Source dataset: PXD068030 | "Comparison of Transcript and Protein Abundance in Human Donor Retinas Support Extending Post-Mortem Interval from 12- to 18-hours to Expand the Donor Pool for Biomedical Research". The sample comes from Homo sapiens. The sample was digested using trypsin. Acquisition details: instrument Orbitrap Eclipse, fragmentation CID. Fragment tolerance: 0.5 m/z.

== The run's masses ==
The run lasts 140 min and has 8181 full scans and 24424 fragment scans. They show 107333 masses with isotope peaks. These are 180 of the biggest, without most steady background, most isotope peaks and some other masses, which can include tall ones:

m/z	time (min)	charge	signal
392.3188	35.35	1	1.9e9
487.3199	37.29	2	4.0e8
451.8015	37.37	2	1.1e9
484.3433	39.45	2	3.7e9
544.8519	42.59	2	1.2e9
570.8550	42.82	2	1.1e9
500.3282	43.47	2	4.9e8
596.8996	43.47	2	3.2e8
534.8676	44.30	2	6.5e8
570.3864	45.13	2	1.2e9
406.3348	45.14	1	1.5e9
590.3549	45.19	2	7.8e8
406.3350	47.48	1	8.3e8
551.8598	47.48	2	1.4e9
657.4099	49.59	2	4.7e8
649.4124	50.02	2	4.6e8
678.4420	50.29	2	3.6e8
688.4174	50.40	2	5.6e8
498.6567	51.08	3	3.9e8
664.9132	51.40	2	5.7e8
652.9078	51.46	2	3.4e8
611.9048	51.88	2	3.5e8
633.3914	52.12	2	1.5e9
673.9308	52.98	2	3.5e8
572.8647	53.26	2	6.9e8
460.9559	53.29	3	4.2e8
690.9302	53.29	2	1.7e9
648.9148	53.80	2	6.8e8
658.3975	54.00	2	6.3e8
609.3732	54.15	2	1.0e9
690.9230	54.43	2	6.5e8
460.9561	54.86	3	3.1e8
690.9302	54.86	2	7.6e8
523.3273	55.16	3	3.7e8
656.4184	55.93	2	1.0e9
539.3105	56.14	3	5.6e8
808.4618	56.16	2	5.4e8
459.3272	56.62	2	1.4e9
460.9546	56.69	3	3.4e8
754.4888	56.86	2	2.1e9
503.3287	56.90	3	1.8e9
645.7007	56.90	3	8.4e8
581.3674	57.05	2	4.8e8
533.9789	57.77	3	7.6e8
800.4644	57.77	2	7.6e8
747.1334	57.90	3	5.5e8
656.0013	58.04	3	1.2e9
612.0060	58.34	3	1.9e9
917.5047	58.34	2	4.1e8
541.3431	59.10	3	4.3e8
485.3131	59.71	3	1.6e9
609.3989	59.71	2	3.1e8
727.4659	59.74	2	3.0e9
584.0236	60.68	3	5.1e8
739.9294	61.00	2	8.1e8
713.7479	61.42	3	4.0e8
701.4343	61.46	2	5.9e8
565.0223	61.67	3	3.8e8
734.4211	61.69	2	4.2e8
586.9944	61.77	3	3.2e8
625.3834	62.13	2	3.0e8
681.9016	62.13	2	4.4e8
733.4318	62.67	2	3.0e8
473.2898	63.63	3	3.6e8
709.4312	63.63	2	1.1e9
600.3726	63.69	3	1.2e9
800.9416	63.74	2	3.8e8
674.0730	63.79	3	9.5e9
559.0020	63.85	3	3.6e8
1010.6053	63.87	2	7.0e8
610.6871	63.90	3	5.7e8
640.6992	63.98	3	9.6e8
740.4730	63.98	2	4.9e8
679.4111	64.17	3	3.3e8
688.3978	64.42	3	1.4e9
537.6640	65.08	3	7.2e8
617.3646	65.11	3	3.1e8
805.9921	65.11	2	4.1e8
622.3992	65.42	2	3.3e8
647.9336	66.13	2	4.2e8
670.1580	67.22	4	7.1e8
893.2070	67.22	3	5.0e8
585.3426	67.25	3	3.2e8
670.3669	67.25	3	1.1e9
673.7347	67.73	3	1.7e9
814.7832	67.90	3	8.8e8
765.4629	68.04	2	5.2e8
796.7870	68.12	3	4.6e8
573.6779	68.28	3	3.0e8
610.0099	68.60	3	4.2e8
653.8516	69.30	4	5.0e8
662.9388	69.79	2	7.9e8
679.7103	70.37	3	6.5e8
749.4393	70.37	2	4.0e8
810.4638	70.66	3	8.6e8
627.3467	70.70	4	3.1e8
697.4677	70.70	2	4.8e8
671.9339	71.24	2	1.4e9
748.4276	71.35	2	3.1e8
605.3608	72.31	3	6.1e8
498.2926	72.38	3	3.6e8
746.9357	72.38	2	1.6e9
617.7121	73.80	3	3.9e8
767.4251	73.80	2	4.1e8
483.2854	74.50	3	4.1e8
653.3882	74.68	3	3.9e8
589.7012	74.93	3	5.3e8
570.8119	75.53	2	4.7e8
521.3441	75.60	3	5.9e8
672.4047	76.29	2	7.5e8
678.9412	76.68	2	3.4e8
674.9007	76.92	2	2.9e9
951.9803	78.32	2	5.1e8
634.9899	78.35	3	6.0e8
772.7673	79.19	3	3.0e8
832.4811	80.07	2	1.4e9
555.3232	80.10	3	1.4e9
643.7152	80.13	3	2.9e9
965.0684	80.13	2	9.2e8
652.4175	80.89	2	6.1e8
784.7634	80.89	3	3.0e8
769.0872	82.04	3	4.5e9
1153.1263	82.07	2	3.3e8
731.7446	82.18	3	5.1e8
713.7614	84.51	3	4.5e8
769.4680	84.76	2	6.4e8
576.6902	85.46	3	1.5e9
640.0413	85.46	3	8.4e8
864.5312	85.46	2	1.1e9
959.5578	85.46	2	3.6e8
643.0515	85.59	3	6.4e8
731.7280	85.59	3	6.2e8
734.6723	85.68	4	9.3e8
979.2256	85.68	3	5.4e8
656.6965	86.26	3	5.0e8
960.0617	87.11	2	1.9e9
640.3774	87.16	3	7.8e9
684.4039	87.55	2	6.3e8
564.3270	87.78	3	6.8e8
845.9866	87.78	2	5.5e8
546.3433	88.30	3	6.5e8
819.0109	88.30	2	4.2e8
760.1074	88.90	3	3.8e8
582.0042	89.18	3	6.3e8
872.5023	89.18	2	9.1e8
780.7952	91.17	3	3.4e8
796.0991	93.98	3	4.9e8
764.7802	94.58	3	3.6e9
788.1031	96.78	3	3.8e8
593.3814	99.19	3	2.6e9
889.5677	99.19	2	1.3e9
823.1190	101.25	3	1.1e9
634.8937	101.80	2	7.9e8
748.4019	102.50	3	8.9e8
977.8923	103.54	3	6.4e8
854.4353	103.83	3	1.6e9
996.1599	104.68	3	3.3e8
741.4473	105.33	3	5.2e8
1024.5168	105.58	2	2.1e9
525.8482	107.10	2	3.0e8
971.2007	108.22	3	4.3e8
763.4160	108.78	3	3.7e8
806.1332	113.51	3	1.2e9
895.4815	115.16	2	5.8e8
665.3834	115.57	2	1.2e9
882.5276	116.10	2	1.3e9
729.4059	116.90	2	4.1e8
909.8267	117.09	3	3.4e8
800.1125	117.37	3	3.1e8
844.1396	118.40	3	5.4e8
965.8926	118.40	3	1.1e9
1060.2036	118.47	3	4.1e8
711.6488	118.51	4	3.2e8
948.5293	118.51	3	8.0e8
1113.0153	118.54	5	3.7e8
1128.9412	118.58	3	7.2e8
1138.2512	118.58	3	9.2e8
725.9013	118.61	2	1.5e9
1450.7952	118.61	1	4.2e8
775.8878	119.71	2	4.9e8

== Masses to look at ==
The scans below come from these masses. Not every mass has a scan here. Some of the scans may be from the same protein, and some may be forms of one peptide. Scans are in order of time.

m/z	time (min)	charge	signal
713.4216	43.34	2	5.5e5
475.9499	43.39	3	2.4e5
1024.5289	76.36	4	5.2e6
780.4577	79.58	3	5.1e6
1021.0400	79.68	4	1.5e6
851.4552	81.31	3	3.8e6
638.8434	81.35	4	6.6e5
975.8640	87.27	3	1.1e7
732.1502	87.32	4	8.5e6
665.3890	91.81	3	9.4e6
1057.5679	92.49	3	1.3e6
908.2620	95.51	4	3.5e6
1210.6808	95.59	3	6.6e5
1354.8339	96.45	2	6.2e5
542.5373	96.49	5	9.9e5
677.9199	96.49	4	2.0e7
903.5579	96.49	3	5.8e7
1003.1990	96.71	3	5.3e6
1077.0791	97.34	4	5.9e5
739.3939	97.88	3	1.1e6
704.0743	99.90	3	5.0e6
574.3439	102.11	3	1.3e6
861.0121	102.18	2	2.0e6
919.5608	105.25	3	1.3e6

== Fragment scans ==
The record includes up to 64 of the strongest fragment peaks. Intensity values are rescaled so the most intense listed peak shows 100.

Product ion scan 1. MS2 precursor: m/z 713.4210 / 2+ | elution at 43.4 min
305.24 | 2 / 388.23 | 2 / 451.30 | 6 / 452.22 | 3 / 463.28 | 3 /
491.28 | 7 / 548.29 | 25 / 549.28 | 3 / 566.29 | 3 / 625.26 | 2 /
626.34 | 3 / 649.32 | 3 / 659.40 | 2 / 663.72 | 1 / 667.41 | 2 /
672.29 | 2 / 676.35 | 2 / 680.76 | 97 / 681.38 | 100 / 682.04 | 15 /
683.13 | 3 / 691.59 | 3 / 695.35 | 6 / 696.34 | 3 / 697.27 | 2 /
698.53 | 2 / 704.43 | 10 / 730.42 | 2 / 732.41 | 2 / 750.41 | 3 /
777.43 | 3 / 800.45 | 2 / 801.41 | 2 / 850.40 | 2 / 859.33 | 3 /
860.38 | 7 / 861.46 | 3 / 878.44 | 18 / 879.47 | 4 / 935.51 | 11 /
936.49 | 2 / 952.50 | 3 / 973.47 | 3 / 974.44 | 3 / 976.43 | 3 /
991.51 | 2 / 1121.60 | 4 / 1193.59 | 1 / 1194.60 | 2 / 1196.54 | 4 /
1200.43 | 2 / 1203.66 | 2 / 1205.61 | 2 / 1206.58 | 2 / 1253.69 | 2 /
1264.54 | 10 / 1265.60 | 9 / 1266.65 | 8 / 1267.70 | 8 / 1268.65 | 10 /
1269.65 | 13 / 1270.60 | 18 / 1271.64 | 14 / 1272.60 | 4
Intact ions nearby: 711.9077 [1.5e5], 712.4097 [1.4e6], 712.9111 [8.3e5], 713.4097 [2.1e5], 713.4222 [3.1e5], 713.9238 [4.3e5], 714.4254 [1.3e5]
ID: [TMTpro]-WGTTQPK[TMTpro] [0.98]
What each peak is: [(451.30, "y1"), (676.35, "y3"), (777.43, "y4"), (935.51, "y6"), (491.28, "b1"), (649.32, "b3"), (750.41, "b4"), (732.41, "b4-H2O"), (463.28, "a1"), (548.29, "b2 or y2"), (878.44, "b5 or y5"), (704.43, "prec-H2O²⁺"), (936.49, "y6 isotope")]

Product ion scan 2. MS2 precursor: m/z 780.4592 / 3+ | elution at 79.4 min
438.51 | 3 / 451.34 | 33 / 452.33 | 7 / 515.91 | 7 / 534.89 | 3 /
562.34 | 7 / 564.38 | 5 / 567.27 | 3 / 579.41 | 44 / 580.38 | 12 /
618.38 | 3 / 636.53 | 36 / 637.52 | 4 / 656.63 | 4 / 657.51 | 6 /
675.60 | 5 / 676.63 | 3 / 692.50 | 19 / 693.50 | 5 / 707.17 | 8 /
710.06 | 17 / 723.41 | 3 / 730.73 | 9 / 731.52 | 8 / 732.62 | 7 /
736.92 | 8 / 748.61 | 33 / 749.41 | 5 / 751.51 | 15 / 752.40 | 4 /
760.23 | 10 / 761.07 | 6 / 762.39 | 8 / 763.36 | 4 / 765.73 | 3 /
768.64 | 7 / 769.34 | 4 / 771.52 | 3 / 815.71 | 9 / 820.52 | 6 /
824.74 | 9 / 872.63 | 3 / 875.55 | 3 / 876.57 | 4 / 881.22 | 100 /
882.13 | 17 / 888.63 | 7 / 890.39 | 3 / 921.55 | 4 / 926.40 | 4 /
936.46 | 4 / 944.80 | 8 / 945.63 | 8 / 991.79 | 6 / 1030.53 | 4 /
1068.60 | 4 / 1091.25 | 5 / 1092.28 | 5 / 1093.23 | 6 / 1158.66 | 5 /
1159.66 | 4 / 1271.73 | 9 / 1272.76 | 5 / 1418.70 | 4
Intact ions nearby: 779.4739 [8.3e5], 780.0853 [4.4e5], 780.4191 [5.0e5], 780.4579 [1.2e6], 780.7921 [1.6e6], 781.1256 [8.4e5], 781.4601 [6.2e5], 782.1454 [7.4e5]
ID: [TMTpro]-LQQENLQIFTQLQK[TMTpro] [0.99]
What each peak is: [(451.34, "y1"), (579.41, "y2"), (692.50, "y3"), (820.52, "y4"), (921.55, "y5"), (1068.60, "y6"), (1030.53, "b6"), (1158.66, "b7"), (1271.73, "b8"), (636.53, "b8²⁺"), (1418.70, "b9"), (710.06, "b9²⁺"), (881.22, "b12²⁺"), (562.34, "y2-NH3"), (751.51, "b10-H2O²⁺"), (815.71, "b11-H2O²⁺"), (760.23, "y10-H2O²⁺ or b10²⁺"), (824.74, "b11²⁺ or y11-H2O²⁺"), (452.33, "y1 isotope"), (580.38, "y2 isotope"), (693.50, "y3 isotope"), (1159.66, "b7 isotope"), (1272.76, "b8 isotope")]

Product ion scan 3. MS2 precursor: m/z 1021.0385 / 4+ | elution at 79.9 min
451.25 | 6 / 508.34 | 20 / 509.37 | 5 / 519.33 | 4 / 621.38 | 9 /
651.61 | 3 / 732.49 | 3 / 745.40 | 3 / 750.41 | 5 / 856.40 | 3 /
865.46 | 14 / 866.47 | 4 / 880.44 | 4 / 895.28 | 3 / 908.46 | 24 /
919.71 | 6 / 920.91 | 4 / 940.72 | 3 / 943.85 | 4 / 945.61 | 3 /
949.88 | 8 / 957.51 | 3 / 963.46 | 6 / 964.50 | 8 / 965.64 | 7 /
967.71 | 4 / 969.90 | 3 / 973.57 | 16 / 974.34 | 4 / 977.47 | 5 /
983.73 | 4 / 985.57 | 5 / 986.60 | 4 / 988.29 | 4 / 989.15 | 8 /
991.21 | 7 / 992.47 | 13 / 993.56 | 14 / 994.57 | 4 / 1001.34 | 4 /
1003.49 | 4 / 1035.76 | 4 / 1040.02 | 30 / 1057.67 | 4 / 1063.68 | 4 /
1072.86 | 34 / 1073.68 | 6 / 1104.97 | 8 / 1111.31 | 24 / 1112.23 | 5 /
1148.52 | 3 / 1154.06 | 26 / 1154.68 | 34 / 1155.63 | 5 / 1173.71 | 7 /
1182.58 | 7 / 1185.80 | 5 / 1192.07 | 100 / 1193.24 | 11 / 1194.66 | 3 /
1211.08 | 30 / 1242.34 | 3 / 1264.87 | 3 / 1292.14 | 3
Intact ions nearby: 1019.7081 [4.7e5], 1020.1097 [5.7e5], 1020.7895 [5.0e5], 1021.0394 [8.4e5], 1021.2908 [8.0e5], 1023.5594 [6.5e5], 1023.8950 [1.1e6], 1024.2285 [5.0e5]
ID: [TMTpro]-WSGPLSLQEVDEQPQHPLHVTYAGAAVDELGK[TMTpro] with an M+1 precursor [0.80]
What each peak is: [(451.25, "y1"), (508.34, "y2"), (621.38, "y3"), (750.41, "y4"), (865.46, "y5"), (964.50, "y6"), (1154.06, "y19²⁺"), (992.47, "b24³⁺"), (1072.86, "b27³⁺"), (1192.07, "b30³⁺"), (1211.08, "b31³⁺"), (509.37, "y2 isotope"), (866.47, "y5 isotope")]

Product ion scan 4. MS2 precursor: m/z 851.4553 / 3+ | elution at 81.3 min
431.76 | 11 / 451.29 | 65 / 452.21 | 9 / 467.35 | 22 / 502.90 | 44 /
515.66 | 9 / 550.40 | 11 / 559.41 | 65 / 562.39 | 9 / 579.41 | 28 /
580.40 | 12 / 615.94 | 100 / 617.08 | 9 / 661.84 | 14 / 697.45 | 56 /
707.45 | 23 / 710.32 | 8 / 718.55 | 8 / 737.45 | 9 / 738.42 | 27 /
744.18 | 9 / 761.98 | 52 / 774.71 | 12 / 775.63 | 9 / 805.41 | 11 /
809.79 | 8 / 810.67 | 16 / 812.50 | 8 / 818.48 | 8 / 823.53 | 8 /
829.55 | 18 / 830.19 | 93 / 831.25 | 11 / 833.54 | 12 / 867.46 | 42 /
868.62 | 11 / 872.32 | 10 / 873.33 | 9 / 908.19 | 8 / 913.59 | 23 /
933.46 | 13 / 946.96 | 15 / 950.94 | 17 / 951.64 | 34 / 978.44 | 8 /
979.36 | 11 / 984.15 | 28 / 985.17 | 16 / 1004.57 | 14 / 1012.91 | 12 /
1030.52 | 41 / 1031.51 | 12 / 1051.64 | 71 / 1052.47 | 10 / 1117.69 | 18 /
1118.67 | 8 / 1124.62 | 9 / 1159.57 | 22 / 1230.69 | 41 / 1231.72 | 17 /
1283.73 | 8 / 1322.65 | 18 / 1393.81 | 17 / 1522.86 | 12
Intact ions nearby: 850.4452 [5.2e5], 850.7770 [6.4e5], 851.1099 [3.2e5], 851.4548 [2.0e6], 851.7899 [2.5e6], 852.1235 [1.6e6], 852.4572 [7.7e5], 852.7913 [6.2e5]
ID: [TMTpro]-LC[Carbamidomethyl]VQGAALLYEYC[Carbamidomethyl]QQK[TMTpro] [0.99]
What each peak is: [(451.29, "y1"), (579.41, "y2"), (707.45, "y3"), (867.46, "y4"), (1030.52, "y5"), (1159.57, "y6"), (1322.65, "y7"), (661.84, "y7²⁺"), (718.55, "y8²⁺"), (810.67, "y10²⁺"), (805.41, "b4"), (933.46, "b6"), (1004.57, "b7"), (502.90, "b7²⁺"), (1117.69, "b8"), (559.41, "b8²⁺"), (1230.69, "b9"), (615.94, "b9²⁺"), (1393.81, "b10"), (697.45, "b10²⁺"), (1522.86, "b11"), (761.98, "b11²⁺"), (1051.64, "b15²⁺"), (562.39, "y2-NH3"), (710.32, "y8-NH3²⁺"), (550.40, "a2 or b8-H2O²⁺"), (452.21, "y1 isotope"), (580.40, "y2 isotope"), (868.62, "y4 isotope"), (1031.51, "y5 isotope"), (1118.67, "b8 isotope"), (1231.72, "b9 isotope")]

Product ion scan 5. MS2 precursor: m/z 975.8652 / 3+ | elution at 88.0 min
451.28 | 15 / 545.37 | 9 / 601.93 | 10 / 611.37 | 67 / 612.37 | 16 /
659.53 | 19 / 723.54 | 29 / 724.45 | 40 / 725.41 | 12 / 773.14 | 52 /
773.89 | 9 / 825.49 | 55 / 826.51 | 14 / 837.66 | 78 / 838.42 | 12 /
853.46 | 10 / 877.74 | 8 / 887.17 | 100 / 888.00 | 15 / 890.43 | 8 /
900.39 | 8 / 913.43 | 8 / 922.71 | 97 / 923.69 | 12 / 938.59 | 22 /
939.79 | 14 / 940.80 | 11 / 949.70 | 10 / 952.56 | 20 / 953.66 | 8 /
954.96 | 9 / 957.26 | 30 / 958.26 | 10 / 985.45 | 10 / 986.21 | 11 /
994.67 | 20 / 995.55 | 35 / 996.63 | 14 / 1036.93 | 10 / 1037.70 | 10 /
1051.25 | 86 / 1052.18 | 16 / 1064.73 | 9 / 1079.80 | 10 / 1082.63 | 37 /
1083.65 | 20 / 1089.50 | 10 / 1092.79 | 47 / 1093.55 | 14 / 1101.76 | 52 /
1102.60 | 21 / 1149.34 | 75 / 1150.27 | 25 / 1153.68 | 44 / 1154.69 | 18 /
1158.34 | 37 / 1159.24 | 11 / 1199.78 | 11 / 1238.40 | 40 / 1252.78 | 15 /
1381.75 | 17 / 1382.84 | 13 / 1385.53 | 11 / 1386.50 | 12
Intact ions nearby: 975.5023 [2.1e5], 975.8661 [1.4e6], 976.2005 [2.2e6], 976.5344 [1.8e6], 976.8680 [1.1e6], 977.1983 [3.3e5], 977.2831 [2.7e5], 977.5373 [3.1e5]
ID: [TMTpro]-AYWQVHLDQVEVASGLTLC[Carbamidomethyl]K[TMTpro] [0.99]
What each peak is: [(451.28, "y1"), (611.37, "y2"), (724.45, "y3"), (825.49, "y4"), (938.59, "y5"), (995.55, "y6"), (1082.63, "y7"), (1153.68, "y8"), (1252.78, "y9"), (1381.75, "y10"), (853.46, "b4"), (952.56, "b5"), (1089.50, "b6"), (545.37, "b6²⁺"), (601.93, "b7²⁺"), (659.53, "b8²⁺"), (723.54, "b9²⁺"), (773.14, "b10²⁺"), (837.66, "b11²⁺"), (887.17, "b12²⁺"), (922.71, "b13²⁺"), (994.67, "b15²⁺"), (1051.25, "b16²⁺"), (1101.76, "b17²⁺"), (1158.34, "b18²⁺"), (1238.40, "b19²⁺"), (913.43, "b13-H2O²⁺"), (1149.34, "b18-H2O²⁺"), (612.37, "y2 isotope"), (826.51, "y4 isotope"), (953.66, "b5 isotope"), (996.63, "y6 isotope"), (1083.65, "y7 isotope"), (1154.69, "y8 isotope"), (1382.84, "y10 isotope")]

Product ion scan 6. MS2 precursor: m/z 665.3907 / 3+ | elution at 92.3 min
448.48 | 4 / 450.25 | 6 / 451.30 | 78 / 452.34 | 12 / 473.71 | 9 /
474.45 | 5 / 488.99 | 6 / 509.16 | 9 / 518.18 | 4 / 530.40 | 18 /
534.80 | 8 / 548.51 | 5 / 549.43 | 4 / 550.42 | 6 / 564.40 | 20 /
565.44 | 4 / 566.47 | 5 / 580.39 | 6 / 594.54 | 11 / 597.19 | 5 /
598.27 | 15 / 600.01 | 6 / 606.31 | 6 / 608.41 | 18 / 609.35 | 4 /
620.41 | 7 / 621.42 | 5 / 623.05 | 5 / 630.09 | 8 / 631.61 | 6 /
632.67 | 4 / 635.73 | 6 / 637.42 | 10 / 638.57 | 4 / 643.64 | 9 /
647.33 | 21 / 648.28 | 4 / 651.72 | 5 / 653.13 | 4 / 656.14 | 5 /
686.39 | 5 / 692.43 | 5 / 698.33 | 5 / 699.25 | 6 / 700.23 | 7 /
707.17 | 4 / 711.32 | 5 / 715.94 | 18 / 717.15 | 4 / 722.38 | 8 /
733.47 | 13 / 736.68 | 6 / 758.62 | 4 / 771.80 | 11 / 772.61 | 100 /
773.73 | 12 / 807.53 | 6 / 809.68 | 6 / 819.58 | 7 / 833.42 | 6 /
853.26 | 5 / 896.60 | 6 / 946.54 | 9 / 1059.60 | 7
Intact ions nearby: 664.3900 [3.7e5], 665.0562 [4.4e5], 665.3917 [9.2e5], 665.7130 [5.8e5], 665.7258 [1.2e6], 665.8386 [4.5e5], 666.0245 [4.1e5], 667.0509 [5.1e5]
ID: [TMTpro]-DWVQILQDQIK[TMTpro] [0.99]
What each peak is: [(451.30, "y1"), (564.40, "y2"), (692.43, "y3"), (807.53, "y4"), (606.31, "b2"), (833.42, "b4"), (946.54, "b5"), (473.71, "b5²⁺"), (1059.60, "b6"), (530.40, "b6²⁺"), (594.54, "b7²⁺"), (715.94, "b9²⁺"), (772.61, "b10²⁺"), (452.34, "y1 isotope"), (565.44, "y2 isotope")]

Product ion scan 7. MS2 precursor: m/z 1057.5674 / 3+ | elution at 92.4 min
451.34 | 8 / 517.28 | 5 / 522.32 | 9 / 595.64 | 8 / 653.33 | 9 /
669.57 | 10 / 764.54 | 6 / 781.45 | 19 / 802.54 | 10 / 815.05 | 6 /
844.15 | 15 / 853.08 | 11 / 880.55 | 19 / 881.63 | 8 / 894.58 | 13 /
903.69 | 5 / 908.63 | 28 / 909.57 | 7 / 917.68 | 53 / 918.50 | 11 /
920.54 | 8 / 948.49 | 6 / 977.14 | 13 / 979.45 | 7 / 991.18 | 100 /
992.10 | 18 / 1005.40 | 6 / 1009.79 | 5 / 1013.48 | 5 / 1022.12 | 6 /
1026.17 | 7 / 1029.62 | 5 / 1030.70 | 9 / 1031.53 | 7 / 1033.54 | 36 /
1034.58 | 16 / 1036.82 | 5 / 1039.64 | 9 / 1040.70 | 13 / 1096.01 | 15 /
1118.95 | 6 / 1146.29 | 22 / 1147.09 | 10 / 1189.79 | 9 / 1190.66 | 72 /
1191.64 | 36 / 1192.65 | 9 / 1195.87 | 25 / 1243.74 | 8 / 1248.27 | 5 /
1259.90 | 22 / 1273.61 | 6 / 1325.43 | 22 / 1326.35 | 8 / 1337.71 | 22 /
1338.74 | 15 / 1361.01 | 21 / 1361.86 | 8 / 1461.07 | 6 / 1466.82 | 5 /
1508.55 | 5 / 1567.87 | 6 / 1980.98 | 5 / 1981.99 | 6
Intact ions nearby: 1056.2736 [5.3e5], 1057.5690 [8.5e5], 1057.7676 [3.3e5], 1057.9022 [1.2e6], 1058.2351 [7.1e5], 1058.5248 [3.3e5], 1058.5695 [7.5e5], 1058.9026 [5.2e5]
ID: [TMTpro]-TYHDVIPISC[Carbamidomethyl]LTEFPNVVQMAK[TMTpro] [0.99]
What each peak is: [(451.34, "y1"), (522.32, "y2"), (653.33, "y3"), (781.45, "y4"), (880.55, "y5"), (979.45, "y6"), (1190.66, "y8"), (1337.71, "y9"), (669.57, "y9²⁺"), (1466.82, "y10"), (1567.87, "y11"), (920.54, "b5"), (1033.54, "b6"), (517.28, "b6²⁺"), (1243.74, "b8"), (802.54, "b11²⁺"), (853.08, "b12²⁺"), (917.68, "b13²⁺"), (1980.98, "b14"), (991.18, "b14²⁺"), (1039.64, "b15²⁺"), (1146.29, "b17²⁺"), (1195.87, "b18²⁺"), (1259.90, "b19²⁺"), (1325.43, "b20²⁺"), (1361.01, "b21²⁺"), (844.15, "b12-H2O²⁺"), (908.63, "b13-H2O²⁺"), (1030.70, "b15-H2O²⁺"), (881.63, "y5 isotope"), (1034.58, "b6 isotope"), (1191.64, "y8 isotope"), (1338.74, "y9 isotope"), (1981.99, "b14 isotope")]

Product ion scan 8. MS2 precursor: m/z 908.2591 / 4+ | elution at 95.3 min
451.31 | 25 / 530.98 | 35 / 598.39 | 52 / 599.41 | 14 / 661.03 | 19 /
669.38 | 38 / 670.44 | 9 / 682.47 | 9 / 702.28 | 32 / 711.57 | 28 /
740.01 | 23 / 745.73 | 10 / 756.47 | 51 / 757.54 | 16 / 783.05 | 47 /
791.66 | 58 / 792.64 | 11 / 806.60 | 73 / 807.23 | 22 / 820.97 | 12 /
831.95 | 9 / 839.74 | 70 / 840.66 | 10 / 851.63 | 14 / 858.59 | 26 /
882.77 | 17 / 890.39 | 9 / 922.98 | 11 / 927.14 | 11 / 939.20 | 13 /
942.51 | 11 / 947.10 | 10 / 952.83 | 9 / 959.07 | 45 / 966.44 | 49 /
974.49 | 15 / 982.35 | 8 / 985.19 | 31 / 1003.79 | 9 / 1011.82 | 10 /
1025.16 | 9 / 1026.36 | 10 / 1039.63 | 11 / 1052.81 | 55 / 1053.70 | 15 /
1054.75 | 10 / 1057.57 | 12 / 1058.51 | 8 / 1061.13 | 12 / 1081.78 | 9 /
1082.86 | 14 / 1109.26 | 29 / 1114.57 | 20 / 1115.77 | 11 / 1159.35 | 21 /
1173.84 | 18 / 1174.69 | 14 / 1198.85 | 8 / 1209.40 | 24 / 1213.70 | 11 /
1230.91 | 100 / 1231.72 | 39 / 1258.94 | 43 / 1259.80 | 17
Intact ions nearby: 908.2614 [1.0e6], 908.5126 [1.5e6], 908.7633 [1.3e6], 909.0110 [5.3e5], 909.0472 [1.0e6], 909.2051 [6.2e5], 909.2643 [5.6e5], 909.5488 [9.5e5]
ID: [TMTpro]-K[TMTpro]PLLPYTPGSDVAGVIEAVGDN[Deamidated]ASAFK[TMTpro] [0.90]
What each peak is: [(451.31, "y1"), (598.39, "y2"), (669.38, "y3"), (756.47, "y4"), (942.51, "y6"), (1057.57, "y7"), (1114.57, "y8"), (1213.70, "y9"), (927.14, "y16²⁺"), (530.98, "b4²⁺"), (661.03, "b6²⁺"), (711.57, "b7²⁺"), (939.20, "b12²⁺"), (974.49, "b13²⁺"), (1052.81, "b15²⁺"), (1109.26, "b16²⁺"), (1173.84, "b17²⁺"), (1209.40, "b18²⁺"), (1258.94, "b19²⁺"), (806.60, "a2"), (599.41, "y2 isotope"), (670.44, "y3 isotope"), (757.54, "y4 isotope"), (1058.51, "y7 isotope"), (1115.77, "y8 isotope")]

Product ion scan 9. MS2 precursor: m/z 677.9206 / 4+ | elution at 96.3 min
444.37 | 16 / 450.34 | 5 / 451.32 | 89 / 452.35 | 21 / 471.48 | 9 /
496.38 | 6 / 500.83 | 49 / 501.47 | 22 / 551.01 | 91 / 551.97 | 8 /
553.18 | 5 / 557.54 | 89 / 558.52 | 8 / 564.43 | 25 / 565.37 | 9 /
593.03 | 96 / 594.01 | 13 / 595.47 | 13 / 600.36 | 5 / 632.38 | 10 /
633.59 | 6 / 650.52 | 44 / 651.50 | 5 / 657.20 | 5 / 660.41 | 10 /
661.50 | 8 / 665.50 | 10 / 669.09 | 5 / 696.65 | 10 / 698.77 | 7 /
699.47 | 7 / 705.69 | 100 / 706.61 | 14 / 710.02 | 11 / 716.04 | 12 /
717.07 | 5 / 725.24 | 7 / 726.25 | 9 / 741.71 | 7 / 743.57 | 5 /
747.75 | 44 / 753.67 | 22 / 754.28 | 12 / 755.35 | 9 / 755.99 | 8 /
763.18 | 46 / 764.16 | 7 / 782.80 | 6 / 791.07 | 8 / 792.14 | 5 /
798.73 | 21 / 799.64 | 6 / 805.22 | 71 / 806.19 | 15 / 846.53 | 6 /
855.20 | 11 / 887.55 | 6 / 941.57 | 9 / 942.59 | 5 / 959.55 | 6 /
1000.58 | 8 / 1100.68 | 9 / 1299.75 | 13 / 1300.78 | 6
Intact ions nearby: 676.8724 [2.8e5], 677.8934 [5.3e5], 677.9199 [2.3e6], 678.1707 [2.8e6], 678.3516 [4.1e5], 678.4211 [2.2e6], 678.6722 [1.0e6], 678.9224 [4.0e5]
ID: [TMTpro]-LVNQQLLADPLVPPQLTIK[TMTpro] [0.99]
What each peak is: [(451.32, "y1"), (564.43, "y2"), (665.50, "y3"), (1100.68, "y7"), (551.01, "y7²⁺"), (600.36, "y8²⁺"), (657.20, "y9²⁺"), (705.69, "y10²⁺"), (763.18, "y11²⁺"), (798.73, "y12²⁺"), (855.20, "y13²⁺"), (887.55, "b5"), (444.37, "b5²⁺"), (1000.58, "b6"), (500.83, "b6²⁺"), (557.54, "b7²⁺"), (593.03, "b8²⁺"), (1299.75, "b9"), (650.52, "b9²⁺"), (805.22, "b12²⁺"), (696.65, "y10-H2O²⁺"), (452.35, "y1 isotope"), (565.37, "y2 isotope"), (1300.78, "b9 isotope")]

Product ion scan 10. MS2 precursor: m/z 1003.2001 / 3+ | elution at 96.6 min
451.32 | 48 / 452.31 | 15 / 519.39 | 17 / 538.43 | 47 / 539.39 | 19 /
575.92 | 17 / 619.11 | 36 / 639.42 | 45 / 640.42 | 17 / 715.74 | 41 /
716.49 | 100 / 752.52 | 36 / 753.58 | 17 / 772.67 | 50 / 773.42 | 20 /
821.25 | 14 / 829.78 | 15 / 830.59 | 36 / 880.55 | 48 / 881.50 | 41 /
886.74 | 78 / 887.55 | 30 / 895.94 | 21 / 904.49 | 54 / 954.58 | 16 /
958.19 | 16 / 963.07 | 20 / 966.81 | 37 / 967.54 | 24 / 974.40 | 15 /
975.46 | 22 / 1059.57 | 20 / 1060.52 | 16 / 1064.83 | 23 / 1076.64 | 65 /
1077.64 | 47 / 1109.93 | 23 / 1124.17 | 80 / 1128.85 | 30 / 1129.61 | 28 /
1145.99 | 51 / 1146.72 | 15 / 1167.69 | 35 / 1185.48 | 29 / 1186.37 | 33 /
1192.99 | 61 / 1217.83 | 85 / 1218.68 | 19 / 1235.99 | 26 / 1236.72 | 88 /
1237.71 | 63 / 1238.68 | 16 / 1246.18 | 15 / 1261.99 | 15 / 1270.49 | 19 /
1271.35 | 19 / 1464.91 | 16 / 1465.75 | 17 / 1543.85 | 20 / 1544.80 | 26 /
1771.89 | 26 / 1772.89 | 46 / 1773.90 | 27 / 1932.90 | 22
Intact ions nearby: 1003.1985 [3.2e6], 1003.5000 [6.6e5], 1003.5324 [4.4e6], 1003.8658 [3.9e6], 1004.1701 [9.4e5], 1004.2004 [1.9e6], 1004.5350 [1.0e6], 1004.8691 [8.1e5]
ID: [TMTpro]-M[Oxidation]FMSELSGNIIDIC[Carbamidomethyl]PVGALTSK[TMTpro] [0.55]; or [TMTpro]-MFM[Oxidation]SELSGNIIDIC[Carbamidomethyl]PVGALTSK[TMTpro] [0.40]
Localization is not certain.
What each peak is, assuming the first: [(451.32, "y1"), (538.43, "y2"), (639.42, "y3"), (752.52, "y4"), (880.55, "y6"), (1076.64, "y8"), (1236.72, "y9"), (619.11, "y9²⁺"), (1464.91, "y11"), (975.46, "y16²⁺"), (1059.57, "b6"), (1543.85, "b11"), (772.67, "b11²⁺"), (829.78, "b12²⁺"), (1771.89, "b13"), (886.74, "b13²⁺"), (966.81, "b14²⁺"), (1064.83, "b16²⁺"), (1128.85, "b18²⁺"), (1235.99, "b20²⁺"), (1185.48, "b8-H2O or b19²⁺"), (539.39, "y2 isotope"), (640.42, "y3 isotope"), (753.58, "y4 isotope"), (1060.52, "b6 isotope"), (1077.64, "y8 isotope"), (1237.71, "y9 isotope"), (1465.75, "y11 isotope")]

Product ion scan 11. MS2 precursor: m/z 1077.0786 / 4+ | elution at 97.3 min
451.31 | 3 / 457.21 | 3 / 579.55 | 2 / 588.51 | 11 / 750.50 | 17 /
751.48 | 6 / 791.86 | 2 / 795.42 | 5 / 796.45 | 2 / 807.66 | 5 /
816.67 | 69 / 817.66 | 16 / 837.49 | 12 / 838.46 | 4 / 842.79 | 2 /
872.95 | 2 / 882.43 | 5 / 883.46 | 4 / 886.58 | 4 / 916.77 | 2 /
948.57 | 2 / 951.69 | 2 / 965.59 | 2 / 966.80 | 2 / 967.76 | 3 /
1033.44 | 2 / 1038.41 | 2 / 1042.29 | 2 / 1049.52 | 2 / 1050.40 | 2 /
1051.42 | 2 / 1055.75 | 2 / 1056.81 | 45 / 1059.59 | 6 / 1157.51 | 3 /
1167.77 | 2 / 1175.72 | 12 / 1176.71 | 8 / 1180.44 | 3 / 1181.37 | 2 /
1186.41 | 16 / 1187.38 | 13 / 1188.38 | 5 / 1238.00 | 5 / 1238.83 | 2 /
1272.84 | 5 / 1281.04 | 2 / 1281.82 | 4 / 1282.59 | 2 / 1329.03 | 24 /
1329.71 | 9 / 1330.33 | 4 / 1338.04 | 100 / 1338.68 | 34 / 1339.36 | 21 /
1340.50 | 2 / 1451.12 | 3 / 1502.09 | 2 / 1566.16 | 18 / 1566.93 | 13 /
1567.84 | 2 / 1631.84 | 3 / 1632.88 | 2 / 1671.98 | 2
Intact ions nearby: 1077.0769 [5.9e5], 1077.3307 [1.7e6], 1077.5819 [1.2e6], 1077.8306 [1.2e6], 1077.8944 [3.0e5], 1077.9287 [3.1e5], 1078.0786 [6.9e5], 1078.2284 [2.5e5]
ID: [TMTpro]-ILLPQFGGYWIEGTNHEITSIPETEPLQSPTTK[TMTpro] [0.90]
What each peak is: [(451.31, "y1"), (750.50, "y4"), (837.49, "y5"), (965.59, "y6"), (1175.72, "y8"), (588.51, "y8²⁺"), (1631.84, "y12"), (816.67, "y12²⁺"), (916.77, "y14²⁺"), (1238.00, "b19²⁺"), (1338.04, "b21²⁺"), (1451.12, "b23²⁺"), (1566.16, "b25²⁺"), (1329.03, "b21-H2O²⁺"), (1056.81, "b7-NH3 or b16-H2O²⁺"), (751.48, "y4 isotope"), (838.46, "y5 isotope"), (1176.71, "y8 isotope"), (1632.88, "y12 isotope")]

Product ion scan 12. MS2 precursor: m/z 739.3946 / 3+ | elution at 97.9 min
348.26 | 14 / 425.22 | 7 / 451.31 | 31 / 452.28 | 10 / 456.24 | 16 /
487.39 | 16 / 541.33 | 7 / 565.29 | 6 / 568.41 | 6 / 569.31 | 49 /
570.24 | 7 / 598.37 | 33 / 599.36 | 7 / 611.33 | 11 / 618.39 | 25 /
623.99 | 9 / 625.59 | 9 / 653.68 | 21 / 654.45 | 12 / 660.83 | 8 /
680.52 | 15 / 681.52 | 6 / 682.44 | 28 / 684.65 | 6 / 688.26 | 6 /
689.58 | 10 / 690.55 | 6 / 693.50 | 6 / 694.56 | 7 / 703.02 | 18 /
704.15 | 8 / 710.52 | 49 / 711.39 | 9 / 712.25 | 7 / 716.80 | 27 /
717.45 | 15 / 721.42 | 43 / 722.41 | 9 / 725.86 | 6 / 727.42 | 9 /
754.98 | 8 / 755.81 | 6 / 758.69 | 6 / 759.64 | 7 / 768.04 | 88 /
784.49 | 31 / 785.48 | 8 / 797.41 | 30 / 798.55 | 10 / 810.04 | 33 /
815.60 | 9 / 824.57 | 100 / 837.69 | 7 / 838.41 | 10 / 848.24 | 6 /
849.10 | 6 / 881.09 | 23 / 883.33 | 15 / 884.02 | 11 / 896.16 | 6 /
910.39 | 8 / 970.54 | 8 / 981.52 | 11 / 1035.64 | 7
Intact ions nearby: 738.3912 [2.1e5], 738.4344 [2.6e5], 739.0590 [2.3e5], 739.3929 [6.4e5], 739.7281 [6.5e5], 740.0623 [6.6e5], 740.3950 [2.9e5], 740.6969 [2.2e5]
ID: [TMTpro]-C[Trioxidation]ILDLAHQWGEFK[TMTpro] [0.90]
What each peak is: [(451.31, "y1"), (598.37, "y2"), (727.42, "y3"), (784.49, "y4"), (970.54, "y5"), (618.39, "y7²⁺"), (710.52, "y9²⁺"), (768.04, "y10²⁺"), (824.57, "y11²⁺"), (881.09, "y12²⁺"), (456.24, "b1"), (569.31, "b2"), (682.44, "b3"), (797.41, "b4"), (910.39, "b5"), (981.52, "b6"), (623.99, "b8²⁺"), (716.80, "b9²⁺"), (810.04, "b11²⁺"), (883.33, "b12²⁺"), (815.60, "y11-H2O²⁺"), (452.28, "y1 isotope"), (570.24, "b2 isotope"), (599.36, "y2 isotope"), (785.48, "y4 isotope"), (798.55, "b4 isotope")]

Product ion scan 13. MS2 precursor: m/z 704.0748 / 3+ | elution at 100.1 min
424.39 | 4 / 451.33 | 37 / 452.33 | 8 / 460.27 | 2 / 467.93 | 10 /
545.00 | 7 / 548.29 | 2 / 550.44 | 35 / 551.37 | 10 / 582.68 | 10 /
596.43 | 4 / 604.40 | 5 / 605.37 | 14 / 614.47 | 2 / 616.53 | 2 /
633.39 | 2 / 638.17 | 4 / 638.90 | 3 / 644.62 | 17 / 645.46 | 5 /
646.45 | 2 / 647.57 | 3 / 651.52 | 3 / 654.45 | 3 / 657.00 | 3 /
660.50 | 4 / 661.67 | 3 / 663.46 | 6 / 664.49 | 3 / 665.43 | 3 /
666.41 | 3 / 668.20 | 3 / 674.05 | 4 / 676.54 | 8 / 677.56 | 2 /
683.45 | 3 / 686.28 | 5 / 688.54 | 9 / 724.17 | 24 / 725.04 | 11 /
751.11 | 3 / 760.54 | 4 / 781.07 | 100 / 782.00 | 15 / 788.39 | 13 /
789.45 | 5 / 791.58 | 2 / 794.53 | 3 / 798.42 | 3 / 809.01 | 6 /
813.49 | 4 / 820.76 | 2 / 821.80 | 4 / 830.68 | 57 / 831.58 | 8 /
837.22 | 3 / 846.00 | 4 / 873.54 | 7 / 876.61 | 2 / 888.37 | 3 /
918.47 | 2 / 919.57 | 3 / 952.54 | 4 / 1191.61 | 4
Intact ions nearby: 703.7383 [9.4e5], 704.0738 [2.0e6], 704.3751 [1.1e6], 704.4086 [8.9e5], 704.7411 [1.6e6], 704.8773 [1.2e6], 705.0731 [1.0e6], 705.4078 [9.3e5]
ID: [TMTpro]-EELLEC[Carbamidomethyl]IQQLVK[TMTpro] [0.99]
What each peak is: [(451.33, "y1"), (550.44, "y2"), (663.46, "y3"), (791.58, "y4"), (919.57, "y5"), (676.54, "b3"), (918.47, "b5"), (1191.61, "b7"), (724.17, "b9²⁺"), (781.07, "b10²⁺"), (830.68, "b11²⁺"), (452.33, "y1 isotope"), (551.37, "y2 isotope"), (677.56, "b3 isotope")]

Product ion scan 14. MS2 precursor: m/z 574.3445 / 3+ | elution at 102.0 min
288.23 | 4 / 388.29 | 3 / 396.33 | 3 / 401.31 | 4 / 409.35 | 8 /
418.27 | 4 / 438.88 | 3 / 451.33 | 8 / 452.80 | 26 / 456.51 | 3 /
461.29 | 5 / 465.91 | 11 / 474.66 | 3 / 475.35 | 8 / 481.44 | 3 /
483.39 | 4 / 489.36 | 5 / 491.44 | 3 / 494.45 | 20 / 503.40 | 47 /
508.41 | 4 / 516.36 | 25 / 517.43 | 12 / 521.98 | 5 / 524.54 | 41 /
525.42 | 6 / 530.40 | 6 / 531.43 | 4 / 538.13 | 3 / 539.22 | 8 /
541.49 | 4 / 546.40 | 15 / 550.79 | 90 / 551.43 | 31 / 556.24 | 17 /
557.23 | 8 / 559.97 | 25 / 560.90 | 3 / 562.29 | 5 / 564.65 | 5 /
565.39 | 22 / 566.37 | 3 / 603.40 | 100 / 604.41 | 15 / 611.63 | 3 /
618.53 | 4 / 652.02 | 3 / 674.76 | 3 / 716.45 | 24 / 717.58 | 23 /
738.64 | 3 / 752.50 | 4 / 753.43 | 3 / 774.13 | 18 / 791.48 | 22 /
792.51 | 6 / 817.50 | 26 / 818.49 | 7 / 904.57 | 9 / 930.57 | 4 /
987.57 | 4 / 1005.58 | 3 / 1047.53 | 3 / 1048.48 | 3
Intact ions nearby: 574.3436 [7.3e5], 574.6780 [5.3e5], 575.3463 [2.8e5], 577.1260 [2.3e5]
ID: [TMTpro]-FIPEITISDILR [0.99]
What each peak is: [(288.23, "y2"), (401.31, "y3"), (516.36, "y4"), (603.40, "y5"), (716.45, "y6"), (817.50, "y7"), (409.35, "y7²⁺"), (930.57, "y8"), (465.91, "y8²⁺"), (530.40, "y9²⁺"), (565.39, "b2"), (791.48, "b4"), (904.57, "b5"), (452.80, "b5²⁺"), (1005.58, "b6"), (503.40, "b6²⁺"), (559.97, "b7²⁺"), (774.13, "b11²⁺"), (987.57, "b6-H2O"), (494.45, "b6-H2O²⁺"), (550.79, "b7-H2O²⁺"), (566.37, "b2 isotope"), (604.41, "y5 isotope"), (792.51, "b4 isotope"), (818.49, "y7 isotope")]

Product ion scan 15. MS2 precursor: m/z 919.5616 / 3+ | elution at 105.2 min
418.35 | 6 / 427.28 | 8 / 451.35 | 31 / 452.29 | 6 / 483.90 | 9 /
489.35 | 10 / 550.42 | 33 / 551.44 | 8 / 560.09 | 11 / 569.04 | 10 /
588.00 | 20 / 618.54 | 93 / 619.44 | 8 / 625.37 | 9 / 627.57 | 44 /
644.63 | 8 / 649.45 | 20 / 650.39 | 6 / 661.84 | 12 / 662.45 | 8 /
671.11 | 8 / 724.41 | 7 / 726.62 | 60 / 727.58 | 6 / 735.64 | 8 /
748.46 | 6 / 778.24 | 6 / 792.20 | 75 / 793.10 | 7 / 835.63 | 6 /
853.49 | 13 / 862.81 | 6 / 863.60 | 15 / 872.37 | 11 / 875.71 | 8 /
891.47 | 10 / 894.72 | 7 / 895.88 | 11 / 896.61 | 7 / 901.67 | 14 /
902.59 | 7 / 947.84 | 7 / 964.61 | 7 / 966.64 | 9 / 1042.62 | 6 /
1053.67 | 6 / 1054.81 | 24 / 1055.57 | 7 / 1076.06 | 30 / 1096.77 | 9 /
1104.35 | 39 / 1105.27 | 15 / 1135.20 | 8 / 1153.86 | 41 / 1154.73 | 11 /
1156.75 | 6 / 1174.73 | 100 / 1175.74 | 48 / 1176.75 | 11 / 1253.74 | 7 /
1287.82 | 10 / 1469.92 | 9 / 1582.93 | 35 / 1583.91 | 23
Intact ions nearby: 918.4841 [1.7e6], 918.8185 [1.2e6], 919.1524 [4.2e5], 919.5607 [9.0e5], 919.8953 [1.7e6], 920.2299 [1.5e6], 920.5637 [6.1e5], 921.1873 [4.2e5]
ID: no reliable match

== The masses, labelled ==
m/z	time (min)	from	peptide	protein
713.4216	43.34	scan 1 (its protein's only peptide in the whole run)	[TMTpro]-WGTTQPK[TMTpro]	DIP2A (rests on one peptide)
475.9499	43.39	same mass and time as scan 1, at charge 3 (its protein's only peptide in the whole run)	[TMTpro]-WGTTQPK[TMTpro]	DIP2A (rests on one peptide)
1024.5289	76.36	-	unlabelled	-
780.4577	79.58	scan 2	[TMTpro]-LQQENLQIFTQLQK[TMTpro]	NEK9
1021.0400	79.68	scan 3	[TMTpro]-WSGPLSLQEVDEQPQHPLHVTYAGAAVDELGK[TMTpro] with an M+1 precursor (uncertain)	PEBP1, if the peptide is right
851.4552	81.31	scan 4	[TMTpro]-LC[Carbamidomethyl]VQGAALLYEYC[Carbamidomethyl]QQK[TMTpro]	L2HGDH
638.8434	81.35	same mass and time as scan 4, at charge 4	[TMTpro]-LC[Carbamidomethyl]VQGAALLYEYC[Carbamidomethyl]QQK[TMTpro]	L2HGDH
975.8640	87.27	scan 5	[TMTpro]-AYWQVHLDQVEVASGLTLC[Carbamidomethyl]K[TMTpro]	CTSD
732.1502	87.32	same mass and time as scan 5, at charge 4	[TMTpro]-AYWQVHLDQVEVASGLTLC[Carbamidomethyl]K[TMTpro]	CTSD
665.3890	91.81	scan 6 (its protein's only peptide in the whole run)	[TMTpro]-DWVQILQDQIK[TMTpro]	BEND7 (rests on one peptide)
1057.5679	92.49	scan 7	[TMTpro]-TYHDVIPISC[Carbamidomethyl]LTEFPNVVQMAK[TMTpro]	RAP1GAP
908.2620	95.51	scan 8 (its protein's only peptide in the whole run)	[TMTpro]-K[TMTpro]PLLPYTPGSDVAGVIEAVGDN[Deamidated]ASAFK[TMTpro]	CRYZ (rests on one peptide)
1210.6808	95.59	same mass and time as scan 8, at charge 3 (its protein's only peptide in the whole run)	[TMTpro]-K[TMTpro]PLLPYTPGSDVAGVIEAVGDN[Deamidated]ASAFK[TMTpro]	CRYZ (rests on one peptide)
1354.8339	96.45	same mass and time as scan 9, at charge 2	[TMTpro]-LVNQQLLADPLVPPQLTIK[TMTpro]	NDUFS1
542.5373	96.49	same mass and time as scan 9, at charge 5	[TMTpro]-LVNQQLLADPLVPPQLTIK[TMTpro]	NDUFS1
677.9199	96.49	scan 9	[TMTpro]-LVNQQLLADPLVPPQLTIK[TMTpro]	NDUFS1
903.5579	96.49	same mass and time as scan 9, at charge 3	[TMTpro]-LVNQQLLADPLVPPQLTIK[TMTpro]	NDUFS1
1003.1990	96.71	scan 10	[TMTpro]-M[Oxidation]FMSELSGNIIDIC[Carbamidomethyl]PVGALTSK[TMTpro] (site uncertain)	NDUFS1
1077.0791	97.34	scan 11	[TMTpro]-ILLPQFGGYWIEGTNHEITSIPETEPLQSPTTK[TMTpro]	RAP1GAP
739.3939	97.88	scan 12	[TMTpro]-C[Trioxidation]ILDLAHQWGEFK[TMTpro]	BCAT1
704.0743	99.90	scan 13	[TMTpro]-EELLEC[Carbamidomethyl]IQQLVK[TMTpro]	BCAT1
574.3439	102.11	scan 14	[TMTpro]-FIPEITISDILR	L2HGDH
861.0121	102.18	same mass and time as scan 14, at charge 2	[TMTpro]-FIPEITISDILR	L2HGDH
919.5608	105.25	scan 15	unlabelled	-

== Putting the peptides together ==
- Scans 4 and 14: 2 peptides of L-2-hydroxyglutarate dehydrogenase, mitochondrial (L2HGDH, Q9H9P8). These scans cover residues 112-127 and 388-399 of its 463 residues.
- Scans 7 and 11: 2 peptides of Rap1 GTPase-activating protein 1 (RAP1GAP, P47736). These scans cover residues 46-78 and 137-158 of its 663 residues.
- Scans 9 and 10: 2 peptides of NADH-ubiquinone oxidoreductase 75 kDa subunit, mitochondrial (NDUFS1, P28331). These scans cover residues 213-234 and 674-692 of its 727 residues.
- Scans 12 and 13: 2 peptides of Branched-chain-amino-acid aminotransferase, cytosolic (BCAT1, P54687). These scans cover residues 135-146 and 293-305 of its 386 residues.